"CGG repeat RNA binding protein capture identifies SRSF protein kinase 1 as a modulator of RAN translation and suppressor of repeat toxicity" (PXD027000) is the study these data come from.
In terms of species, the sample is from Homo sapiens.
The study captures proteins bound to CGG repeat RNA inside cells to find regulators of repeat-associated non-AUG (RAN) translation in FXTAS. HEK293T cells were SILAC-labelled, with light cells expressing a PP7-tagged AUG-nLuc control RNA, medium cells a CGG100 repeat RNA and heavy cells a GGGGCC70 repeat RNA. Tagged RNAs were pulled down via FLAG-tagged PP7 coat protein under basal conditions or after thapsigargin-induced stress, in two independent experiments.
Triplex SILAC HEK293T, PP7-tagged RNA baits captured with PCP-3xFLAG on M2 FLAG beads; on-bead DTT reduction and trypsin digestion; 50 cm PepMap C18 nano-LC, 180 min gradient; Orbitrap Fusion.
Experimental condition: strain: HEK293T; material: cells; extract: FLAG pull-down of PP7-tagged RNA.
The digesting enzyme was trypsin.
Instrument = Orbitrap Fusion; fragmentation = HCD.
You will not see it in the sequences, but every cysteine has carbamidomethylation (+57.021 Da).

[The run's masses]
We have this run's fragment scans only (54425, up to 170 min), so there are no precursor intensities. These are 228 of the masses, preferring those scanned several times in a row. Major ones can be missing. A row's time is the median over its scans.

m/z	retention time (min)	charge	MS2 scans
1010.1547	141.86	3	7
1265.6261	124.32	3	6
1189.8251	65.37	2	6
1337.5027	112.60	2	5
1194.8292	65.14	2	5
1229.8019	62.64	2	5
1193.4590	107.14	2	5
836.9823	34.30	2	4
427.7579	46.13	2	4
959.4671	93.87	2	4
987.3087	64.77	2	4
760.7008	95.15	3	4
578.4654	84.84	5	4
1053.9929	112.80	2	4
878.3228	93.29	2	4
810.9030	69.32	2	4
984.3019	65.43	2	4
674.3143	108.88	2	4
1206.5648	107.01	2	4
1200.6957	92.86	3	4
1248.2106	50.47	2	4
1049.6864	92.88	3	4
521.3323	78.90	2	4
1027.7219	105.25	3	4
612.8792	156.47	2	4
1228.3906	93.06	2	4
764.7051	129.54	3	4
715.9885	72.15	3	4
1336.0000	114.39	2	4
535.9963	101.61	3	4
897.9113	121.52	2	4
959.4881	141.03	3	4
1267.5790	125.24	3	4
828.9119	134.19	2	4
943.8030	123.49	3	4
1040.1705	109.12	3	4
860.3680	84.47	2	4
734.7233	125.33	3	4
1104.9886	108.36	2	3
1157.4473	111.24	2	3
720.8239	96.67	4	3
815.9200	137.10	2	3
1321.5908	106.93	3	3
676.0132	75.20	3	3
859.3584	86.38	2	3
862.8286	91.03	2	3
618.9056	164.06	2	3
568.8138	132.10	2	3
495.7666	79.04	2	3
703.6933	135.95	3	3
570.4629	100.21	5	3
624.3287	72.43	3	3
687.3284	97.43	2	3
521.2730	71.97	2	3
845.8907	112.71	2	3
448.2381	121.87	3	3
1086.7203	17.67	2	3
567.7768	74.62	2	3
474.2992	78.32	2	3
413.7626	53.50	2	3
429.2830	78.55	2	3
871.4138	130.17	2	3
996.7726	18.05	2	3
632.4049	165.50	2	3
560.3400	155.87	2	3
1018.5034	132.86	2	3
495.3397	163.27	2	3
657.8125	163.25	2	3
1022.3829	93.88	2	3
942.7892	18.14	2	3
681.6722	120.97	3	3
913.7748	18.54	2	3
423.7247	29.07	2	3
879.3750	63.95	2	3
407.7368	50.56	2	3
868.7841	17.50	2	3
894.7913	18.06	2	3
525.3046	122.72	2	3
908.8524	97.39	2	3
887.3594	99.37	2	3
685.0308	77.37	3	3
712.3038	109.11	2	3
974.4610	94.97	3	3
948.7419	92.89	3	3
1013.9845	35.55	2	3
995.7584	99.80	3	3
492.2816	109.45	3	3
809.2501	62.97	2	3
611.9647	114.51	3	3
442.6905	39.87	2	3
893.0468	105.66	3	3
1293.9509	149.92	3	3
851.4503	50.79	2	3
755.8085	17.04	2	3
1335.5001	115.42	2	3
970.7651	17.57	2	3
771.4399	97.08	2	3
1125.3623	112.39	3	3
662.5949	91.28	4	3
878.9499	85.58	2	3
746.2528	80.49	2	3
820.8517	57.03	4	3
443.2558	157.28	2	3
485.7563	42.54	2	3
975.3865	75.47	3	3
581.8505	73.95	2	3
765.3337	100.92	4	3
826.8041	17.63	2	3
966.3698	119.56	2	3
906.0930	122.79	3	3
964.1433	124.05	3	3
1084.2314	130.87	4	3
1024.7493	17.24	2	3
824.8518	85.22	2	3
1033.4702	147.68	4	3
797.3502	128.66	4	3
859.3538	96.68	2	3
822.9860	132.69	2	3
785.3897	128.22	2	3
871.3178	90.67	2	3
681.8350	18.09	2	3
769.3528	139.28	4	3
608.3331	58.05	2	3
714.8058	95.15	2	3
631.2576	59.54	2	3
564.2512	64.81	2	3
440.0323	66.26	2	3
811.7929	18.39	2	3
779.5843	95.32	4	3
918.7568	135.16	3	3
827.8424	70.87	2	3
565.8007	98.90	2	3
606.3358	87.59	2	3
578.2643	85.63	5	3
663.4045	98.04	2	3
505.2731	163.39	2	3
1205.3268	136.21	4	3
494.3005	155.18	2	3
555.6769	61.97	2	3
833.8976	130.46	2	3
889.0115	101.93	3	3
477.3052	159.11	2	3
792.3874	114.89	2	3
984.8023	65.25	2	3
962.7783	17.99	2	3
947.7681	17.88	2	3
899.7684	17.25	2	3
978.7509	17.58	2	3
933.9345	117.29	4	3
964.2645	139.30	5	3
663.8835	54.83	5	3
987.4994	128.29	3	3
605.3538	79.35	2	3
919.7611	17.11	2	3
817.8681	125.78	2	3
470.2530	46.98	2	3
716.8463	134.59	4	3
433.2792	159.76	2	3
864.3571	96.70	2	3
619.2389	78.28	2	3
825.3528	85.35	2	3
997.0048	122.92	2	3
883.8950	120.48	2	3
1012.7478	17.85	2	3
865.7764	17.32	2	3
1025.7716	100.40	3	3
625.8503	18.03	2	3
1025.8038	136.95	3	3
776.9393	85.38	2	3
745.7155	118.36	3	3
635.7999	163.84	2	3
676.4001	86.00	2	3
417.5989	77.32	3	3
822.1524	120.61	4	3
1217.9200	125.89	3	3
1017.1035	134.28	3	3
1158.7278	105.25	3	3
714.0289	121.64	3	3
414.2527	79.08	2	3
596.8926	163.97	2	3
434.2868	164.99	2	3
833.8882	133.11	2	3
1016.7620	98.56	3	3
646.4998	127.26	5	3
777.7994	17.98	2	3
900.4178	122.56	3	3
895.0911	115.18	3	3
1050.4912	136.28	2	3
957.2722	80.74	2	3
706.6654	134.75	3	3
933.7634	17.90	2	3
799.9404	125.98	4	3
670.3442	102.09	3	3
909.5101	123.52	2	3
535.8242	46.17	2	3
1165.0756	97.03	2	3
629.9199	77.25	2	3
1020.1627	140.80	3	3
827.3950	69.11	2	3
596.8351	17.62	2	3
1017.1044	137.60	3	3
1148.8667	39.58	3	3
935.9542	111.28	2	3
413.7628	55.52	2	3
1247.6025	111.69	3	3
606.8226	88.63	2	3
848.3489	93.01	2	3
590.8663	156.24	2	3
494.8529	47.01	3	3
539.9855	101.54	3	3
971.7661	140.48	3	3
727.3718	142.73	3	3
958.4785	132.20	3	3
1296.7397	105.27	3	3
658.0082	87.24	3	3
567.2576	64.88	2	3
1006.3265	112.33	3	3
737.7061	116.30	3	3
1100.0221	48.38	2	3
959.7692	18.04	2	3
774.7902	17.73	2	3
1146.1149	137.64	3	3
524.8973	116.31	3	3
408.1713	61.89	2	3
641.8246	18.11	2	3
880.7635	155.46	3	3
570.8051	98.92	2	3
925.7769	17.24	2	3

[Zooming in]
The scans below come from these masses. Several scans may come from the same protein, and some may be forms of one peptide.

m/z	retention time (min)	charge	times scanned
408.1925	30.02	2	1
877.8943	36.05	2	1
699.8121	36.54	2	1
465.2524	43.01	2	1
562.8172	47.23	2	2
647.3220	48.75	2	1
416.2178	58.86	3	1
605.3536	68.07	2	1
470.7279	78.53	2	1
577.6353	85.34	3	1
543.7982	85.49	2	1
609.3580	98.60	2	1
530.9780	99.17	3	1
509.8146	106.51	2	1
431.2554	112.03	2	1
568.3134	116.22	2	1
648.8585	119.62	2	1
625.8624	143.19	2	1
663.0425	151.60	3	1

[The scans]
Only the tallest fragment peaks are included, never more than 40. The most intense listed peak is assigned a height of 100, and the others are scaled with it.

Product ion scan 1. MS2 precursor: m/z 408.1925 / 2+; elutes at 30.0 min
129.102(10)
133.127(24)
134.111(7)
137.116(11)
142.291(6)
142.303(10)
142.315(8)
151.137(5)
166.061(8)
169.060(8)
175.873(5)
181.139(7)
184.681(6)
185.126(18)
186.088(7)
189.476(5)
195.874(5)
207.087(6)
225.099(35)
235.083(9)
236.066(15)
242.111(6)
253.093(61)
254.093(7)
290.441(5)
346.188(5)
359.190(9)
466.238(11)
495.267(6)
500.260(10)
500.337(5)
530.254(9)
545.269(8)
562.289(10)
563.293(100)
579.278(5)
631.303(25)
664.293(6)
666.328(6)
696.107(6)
Ranking:
1) DHPGHSR(+10) [90%]
Identified fragments:
y1: 185.126
a2: 225.099
b2-H2O: 235.083
b2: 253.093
y4: 466.238
y5: 563.293

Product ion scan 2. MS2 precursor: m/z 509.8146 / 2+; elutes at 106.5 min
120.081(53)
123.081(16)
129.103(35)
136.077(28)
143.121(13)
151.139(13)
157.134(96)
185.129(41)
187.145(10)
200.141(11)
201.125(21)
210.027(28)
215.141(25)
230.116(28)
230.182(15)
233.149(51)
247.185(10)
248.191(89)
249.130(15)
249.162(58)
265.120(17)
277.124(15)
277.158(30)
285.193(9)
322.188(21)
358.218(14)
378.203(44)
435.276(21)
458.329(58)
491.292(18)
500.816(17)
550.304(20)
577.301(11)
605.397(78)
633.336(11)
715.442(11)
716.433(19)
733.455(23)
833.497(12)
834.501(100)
Ranking:
1) ALTQFPLPK(+4) [99%]
Identified fragments:
immonium F: 120.081
y1: 151.139
a2: 157.134
b2: 185.129
internal-LT-CO: 187.145
internal-LT: 215.141
internal-TQ: 230.116
y2-H2O: 230.182
y2: 248.191
y4: 458.329
y5: 605.397
y6-NH3: 716.433
y6: 733.455
y7: 834.501

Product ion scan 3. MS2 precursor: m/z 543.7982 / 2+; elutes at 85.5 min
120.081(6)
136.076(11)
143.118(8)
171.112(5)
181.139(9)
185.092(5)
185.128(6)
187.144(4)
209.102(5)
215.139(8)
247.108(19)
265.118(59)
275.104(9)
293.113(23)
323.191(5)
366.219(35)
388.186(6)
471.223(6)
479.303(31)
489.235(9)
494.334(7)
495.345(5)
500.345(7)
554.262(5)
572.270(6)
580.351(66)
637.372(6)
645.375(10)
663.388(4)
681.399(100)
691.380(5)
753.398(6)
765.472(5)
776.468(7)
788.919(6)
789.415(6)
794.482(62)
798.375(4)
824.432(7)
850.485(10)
Ranking:
1) EYLTTLGQR(+6) [99%]
Identified fragments:
immonium Y: 136.076
internal-LG-CO: 143.118
internal-LG: 171.112
y1: 181.139
internal-LT-CO: 187.144
internal-LT: 215.139
a2: 265.118
b2-H2O: 275.104
b2: 293.113
y3: 366.219
b3-H2O: 388.186
y4: 479.303
b4-H2O: 489.235
y5: 580.351
y6-H2O: 663.388
y6: 681.399
y7-H2O: 776.468
y7: 794.482

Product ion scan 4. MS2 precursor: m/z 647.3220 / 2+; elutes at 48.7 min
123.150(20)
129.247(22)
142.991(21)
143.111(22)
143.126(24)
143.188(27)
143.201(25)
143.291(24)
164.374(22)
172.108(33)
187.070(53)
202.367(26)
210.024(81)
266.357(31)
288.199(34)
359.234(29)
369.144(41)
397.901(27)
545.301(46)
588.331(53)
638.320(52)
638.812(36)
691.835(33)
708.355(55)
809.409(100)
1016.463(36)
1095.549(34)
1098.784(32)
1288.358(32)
Ranking:
1) QAGEVTYADAHK(+4) [90%]
Identified fragments:
a2: 172.108
y2: 288.199
y3: 359.234
b4-NH3: 369.144
y5: 545.301
prec-H2O(2+): 638.320
prec-NH3(2+): 638.812
y6: 708.355
y7: 809.409

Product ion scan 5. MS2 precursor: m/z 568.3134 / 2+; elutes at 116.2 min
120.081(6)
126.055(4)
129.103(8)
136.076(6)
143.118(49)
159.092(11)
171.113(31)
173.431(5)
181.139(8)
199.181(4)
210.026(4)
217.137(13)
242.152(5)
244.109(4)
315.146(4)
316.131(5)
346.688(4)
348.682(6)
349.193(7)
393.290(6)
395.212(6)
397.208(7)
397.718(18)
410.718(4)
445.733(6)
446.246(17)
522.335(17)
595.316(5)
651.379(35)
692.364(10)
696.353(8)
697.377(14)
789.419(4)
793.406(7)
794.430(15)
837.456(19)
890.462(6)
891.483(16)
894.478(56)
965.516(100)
Ranking:
1) AVAGWEEVLR(+6) [99%]
Identified fragments:
a2: 143.118
immonium W: 159.092
b2: 171.113
y1: 181.139
b3: 242.152
internal-GW: 244.109
internal-AGW: 315.146
internal-WE: 316.131
y3: 393.290
y6-NH3(2+): 410.718
y4: 522.335
y5: 651.379
y6: 837.456
y7: 894.478
y8: 965.516

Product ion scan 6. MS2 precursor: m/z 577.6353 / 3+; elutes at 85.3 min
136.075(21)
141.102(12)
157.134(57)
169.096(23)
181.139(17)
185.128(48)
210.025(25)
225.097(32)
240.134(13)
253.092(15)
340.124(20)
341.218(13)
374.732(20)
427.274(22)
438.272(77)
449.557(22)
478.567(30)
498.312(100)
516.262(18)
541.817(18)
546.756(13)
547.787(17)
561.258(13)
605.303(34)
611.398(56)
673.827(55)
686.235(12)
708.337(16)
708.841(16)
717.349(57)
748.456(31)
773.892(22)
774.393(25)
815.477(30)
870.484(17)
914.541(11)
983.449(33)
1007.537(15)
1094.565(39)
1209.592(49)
Ranking:
1) ALLSHDSGSDHLAFVR(+6) [99%]
Identified fragments:
a2: 157.134
y1: 181.139
b2: 185.128
internal-SH: 225.097
internal-HD: 253.092
internal-SHD: 340.124
y6(2+): 374.732
y3: 427.274
y13(3+): 478.567
y4: 498.312
y14(3+): 516.262
y10(2+): 547.787
y11(2+): 605.303
y5: 611.398
y12(2+): 673.827
y13-H2O(2+): 708.337
y13-NH3(2+): 708.841
y13(2+): 717.349
y6: 748.456
y14(2+): 773.892
y14(2+) iso1: 774.393
b10: 983.449
y9: 1007.537
y10: 1094.565
y11: 1209.592

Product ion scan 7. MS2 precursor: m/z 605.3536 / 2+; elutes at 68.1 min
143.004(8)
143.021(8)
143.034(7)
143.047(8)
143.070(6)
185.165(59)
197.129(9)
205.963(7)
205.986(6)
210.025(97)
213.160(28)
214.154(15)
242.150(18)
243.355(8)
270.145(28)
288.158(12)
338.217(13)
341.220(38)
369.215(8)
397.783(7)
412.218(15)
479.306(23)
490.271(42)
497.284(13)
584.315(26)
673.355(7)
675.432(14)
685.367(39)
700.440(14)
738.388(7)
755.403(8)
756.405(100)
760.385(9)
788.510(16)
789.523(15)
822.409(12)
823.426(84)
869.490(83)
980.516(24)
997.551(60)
Ranking:
1) VIQIATSSSTAK(+4) [99%]
Identified fragments:
a2: 185.165
b2: 213.160
internal-IQ-CO: 214.154
internal-IQ: 242.150
b3: 341.220
y10-H2O(2+): 490.271
y5: 497.284
y6: 584.315
y7: 685.367
y8-H2O: 738.388
y8: 756.405
y9: 869.490
y10-NH3: 980.516
y10: 997.551

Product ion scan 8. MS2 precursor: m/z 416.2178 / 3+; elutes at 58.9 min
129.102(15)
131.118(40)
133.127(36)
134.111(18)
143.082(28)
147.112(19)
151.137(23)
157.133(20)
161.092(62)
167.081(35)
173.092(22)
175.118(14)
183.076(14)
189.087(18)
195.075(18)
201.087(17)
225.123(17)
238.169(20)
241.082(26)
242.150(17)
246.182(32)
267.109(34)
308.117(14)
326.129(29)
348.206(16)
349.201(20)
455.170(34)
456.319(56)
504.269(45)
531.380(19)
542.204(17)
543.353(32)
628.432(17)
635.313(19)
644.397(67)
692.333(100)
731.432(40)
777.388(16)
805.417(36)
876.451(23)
Ranking:
1) LQEALGMHESK(+4) [99%]
Identified fragments:
y1-H2O: 133.127
y1-NH3: 134.111
y1: 151.137
b2-NH3: 225.123
y2: 238.169
b2: 242.150
internal-GMH: 326.129
y3-H2O: 349.201
internal-GMHE: 455.170
y4: 504.269
y5: 635.313
y6: 692.333
y7: 805.417
y8: 876.451

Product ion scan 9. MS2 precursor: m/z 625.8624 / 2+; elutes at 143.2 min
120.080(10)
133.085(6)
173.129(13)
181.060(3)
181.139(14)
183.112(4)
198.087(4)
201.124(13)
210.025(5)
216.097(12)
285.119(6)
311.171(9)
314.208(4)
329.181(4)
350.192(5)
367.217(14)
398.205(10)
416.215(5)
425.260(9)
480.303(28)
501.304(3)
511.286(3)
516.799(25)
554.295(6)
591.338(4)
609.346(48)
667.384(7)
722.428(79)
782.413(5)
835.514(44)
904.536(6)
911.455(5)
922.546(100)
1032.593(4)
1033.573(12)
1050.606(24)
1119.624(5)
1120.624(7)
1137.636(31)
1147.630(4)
Ranking:
1) LSQSLLELWR(+6) [99%]
Identified fragments:
a2: 173.129
y1: 181.139
b2-H2O: 183.112
internal-SQ-H2O: 198.087
b2: 201.124
internal-SQ: 216.097
b3-H2O: 311.171
internal-SLL: 314.208
b3: 329.181
y2-NH3: 350.192
y2: 367.217
b4-H2O: 398.205
b4: 416.215
y3: 480.303
b5-H2O: 511.286
y8-H2O(2+): 516.799
y4-H2O: 591.338
y4: 609.346
y5: 722.428
y6: 835.514
y7-H2O: 904.536
y7: 922.546
y8-H2O: 1032.593
y8-NH3: 1033.573
y8: 1050.606
y9-H2O: 1119.624
y9-H2O iso1: 1120.624
y9: 1137.636

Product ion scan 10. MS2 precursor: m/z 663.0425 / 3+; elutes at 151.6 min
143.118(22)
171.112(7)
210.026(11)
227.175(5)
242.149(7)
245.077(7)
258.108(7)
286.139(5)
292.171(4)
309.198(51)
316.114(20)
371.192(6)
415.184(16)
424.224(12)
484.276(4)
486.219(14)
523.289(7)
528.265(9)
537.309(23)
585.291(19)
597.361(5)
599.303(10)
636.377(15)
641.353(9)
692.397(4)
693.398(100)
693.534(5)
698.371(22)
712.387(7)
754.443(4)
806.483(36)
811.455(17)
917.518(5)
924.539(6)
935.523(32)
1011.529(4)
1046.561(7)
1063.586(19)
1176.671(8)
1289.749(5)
Ranking:
1) AVDEAVILLQEIGVLDQR(+6) [99%]
Identified fragments:
a2: 143.118
b2: 171.112
internal-IL: 227.175
internal-LQ: 242.149
internal-DE: 245.077
internal-QE: 258.108
b3: 286.139
y2-NH3: 292.171
y2: 309.198
internal-DEA: 316.114
internal-LQE: 371.192
b4: 415.184
y3: 424.224
internal-LLQE: 484.276
b5: 486.219
y9-H2O(2+): 523.289
y4: 537.309
b6: 585.291
y5: 636.377
y6: 693.398
b7: 698.371
y7: 806.483
b8: 811.455
y8-H2O: 917.518
b9: 924.539
y8: 935.523
y9-NH3: 1046.561
y9: 1063.586
y10: 1176.671
y11: 1289.749

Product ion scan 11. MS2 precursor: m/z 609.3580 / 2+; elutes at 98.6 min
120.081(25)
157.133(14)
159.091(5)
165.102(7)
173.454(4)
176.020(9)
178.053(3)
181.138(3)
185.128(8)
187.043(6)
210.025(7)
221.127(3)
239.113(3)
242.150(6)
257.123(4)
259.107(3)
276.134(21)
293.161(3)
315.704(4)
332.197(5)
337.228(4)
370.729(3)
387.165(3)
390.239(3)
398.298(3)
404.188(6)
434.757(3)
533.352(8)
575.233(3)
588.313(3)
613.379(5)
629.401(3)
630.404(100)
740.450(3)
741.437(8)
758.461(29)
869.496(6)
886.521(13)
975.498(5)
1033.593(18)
Ranking:
1) AIFQQPPVGVR(+6) [99%]
Identified fragments:
immonium F: 120.081
a2: 157.133
y1: 181.138
b2: 185.128
internal-QQ: 257.123
internal-FQ: 276.134
y6(2+): 315.704
b3: 332.197
y3: 337.228
y5: 533.352
b5: 588.313
y6-NH3: 613.379
y6: 630.404
y7-NH3: 741.437
y7: 758.461
y8-NH3: 869.496
y8: 886.521
y9: 1033.593

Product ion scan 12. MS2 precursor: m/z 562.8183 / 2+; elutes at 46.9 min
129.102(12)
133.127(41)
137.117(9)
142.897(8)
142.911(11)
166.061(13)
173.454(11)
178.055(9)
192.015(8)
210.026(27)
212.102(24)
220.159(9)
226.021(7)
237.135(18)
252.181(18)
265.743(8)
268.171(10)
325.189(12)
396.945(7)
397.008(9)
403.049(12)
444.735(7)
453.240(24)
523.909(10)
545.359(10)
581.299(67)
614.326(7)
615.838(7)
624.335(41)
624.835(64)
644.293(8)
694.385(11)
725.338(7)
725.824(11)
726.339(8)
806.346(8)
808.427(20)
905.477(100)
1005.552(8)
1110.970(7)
Ranking:
1) SK(+4)PNLPSESR(+6) [99%]
Identified fragments:
b2: 220.159
y2: 268.171
internal-PNL: 325.189
y8-NH3(2+): 444.735
y8(2+): 453.240
y5: 581.299
y6: 694.385
y7: 808.427
y8: 905.477

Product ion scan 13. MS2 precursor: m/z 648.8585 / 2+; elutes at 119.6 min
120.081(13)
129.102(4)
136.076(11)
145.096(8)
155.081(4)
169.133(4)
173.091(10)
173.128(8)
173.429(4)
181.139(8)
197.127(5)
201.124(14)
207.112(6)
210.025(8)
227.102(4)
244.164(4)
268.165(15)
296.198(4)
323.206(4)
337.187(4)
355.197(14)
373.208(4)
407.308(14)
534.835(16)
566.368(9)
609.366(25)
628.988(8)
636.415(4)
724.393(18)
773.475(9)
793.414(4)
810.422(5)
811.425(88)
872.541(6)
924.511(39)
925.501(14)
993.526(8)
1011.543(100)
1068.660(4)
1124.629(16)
Ranking:
1) ATISLSDSDLLR(+6) [99%]
Identified fragments:
a2: 145.096
b2-H2O: 155.081
b2: 173.091
internal-IS-CO: 173.128
y1: 181.139
internal-IS: 201.124
b3-H2O: 268.165
b4-H2O: 355.197
b4: 373.208
y3: 407.308
y5: 609.366
y6: 724.393
y7-H2O: 793.414
y7: 811.425
y8: 924.511
y9-H2O: 993.526
y9: 1011.543
y10: 1124.629

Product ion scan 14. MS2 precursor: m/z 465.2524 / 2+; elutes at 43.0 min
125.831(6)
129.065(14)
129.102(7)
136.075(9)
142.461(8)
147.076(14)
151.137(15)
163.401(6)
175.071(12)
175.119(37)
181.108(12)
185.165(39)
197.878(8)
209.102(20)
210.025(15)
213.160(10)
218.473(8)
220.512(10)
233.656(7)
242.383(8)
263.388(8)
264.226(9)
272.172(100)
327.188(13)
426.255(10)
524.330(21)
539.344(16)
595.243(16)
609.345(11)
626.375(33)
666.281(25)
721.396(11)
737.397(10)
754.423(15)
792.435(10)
Ranking:
1) HAAADEALK(+4) [99%]
Identified fragments:
y1: 151.137
a2: 181.108
b2: 209.102
b6: 595.243
b7: 666.281
y7: 721.396
y8: 792.435

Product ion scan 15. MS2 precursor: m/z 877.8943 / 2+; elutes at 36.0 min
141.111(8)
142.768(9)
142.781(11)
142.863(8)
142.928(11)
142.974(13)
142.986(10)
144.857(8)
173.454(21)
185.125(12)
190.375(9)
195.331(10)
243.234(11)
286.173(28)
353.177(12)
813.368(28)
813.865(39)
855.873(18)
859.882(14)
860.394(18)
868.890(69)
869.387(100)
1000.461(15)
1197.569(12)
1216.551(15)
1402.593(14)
Ranking:
1) EGR(+10)GESENAGTNQETR(+10) [85%]
Identified fragments:
y1: 185.125
y2: 286.173
b3: 353.177
y15(2+): 813.368
y15(2+) iso1: 813.865
prec-H2O(2+): 868.890
prec-NH3(2+): 869.387
y9: 1000.461
y11: 1216.551
y13: 1402.593

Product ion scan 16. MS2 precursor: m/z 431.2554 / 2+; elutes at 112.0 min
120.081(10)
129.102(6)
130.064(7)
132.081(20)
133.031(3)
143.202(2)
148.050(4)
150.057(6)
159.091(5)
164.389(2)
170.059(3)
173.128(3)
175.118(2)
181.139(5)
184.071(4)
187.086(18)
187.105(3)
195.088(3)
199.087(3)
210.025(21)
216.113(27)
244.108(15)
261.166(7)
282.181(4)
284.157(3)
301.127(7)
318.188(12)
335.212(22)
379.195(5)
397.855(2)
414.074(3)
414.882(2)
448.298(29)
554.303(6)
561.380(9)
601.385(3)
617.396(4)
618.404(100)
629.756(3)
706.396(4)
Ranking:
1) GWGLLGPR(+6) [99%]
Identified fragments:
immonium W: 159.091
y1: 181.139
a2: 216.113
b2: 244.108
y2-NH3: 261.166
b3: 301.127
y3-NH3: 318.188
y3: 335.212
y4: 448.298
y5: 561.380
y6: 618.404

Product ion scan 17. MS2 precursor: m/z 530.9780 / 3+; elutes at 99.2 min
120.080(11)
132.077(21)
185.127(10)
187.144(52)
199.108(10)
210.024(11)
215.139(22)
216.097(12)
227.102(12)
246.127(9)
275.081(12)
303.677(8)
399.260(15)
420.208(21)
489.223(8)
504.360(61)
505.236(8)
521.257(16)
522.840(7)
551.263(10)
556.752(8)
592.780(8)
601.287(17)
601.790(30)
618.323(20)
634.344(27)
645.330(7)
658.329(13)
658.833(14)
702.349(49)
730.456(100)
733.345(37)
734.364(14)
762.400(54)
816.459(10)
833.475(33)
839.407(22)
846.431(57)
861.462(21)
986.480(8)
Ranking:
1) R(+6)PCTIQVPEPILR(+6) [99%]
Identified fragments:
b3: 420.208
y4: 504.360
b4: 521.257
b5: 634.344
y6: 730.456
b6: 762.400
a7: 833.475
b7: 861.462

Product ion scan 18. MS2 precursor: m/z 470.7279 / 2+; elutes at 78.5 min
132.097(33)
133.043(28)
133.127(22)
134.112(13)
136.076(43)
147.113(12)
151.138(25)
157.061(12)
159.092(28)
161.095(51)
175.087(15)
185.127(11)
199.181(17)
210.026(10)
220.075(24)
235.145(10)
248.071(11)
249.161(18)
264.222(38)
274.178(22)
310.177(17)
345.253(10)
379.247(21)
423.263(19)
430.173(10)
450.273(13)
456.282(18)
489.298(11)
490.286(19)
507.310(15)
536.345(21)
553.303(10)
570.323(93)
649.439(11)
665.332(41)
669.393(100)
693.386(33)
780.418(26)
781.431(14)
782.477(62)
Ranking:
1) CSWQDLK(+4) [99%]
Identified fragments:
a1: 133.043
y1-H2O: 133.127
y1-NH3: 134.112
y1: 151.138
immonium W: 159.092
a2: 220.075
b2: 248.071
y2: 264.222
y3: 379.247
internal-WQD: 430.173
y4-H2O: 489.298
y4-NH3: 490.286
y4: 507.310
y5: 693.386
y6: 780.418

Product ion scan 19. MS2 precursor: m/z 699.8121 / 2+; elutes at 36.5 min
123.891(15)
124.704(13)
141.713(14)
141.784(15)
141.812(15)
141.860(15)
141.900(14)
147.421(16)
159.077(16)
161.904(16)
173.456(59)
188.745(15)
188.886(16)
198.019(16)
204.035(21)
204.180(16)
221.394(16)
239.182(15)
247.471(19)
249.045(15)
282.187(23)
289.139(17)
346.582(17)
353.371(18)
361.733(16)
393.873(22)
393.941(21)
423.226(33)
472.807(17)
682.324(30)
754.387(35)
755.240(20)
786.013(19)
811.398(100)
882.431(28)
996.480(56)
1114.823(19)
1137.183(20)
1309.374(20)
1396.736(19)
Ranking:
1) GESENAGTNQETR(+6) [80%]
Identified fragments:
a2: 159.077
y2: 282.187
y6: 754.387
y7: 811.398
y8: 882.431
y9: 996.480

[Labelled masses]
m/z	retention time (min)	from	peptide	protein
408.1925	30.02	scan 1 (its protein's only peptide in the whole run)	DHPGHSR(+10)	CCNL2 (rests on one peptide)
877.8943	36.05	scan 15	EGR(+10)GESENAGTNQETR(+10)	SRSF4
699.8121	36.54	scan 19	GESENAGTNQETR(+6) (uncertain)	SRSF4, if the peptide is right
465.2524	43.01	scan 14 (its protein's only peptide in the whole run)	HAAADEALK(+4)	NKRF (rests on one peptide)
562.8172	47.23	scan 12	SK(+4)PNLPSESR(+6)	SRSF4
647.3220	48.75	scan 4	QAGEVTYADAHK(+4)	SRSF4 (or a close relative)
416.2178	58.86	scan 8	LQEALGMHESK(+4)	DHX30
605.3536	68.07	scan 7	VIQIATSSSTAK(+4)	DHX30
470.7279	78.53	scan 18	CSWQDLK(+4)	SRSF4 (or a close relative)
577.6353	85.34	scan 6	ALLSHDSGSDHLAFVR(+6)	DHX30
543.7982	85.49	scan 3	EYLTTLGQR(+6)	DHX30
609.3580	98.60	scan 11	AIFQQPPVGVR(+6)	DHX30
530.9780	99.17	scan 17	R(+6)PCTIQVPEPILR(+6)	DHX30
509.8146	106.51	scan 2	ALTQFPLPK(+4)	DHX30
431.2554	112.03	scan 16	GWGLLGPR(+6)	DHX30
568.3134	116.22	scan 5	AVAGWEEVLR(+6)	DHX30
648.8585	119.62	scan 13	ATISLSDSDLLR(+6)	DHX30
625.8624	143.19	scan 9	LSQSLLELWR(+6)	DHX30
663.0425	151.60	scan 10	AVDEAVILLQEIGVLDQR(+6)	DHX30

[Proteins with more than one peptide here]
- Scans 2, 3, 5, 6, 7, 8, 9, 10, 11, 13, 16 and 17: 12 peptides of ATP-dependent RNA helicase DHX30 (DHX30, Q7L2E3). These scans cover residues 123-130, 238-246, 252-263, 344-356, 413-422, 688-698, 715-725, 847-873, 926-951 and 1116-1127 of its 1194 residues.
- Scans 4, 12, 15 and 18: 4 peptides of Serine/arginine-rich splicing factor 4 (SRSF4, Q08170). These scans cover residues 115-121, 126-137, 426-441 and 450-459 of its 494 residues. 2 of the peptides could also come from a close relative. Scan 19 may belong here too.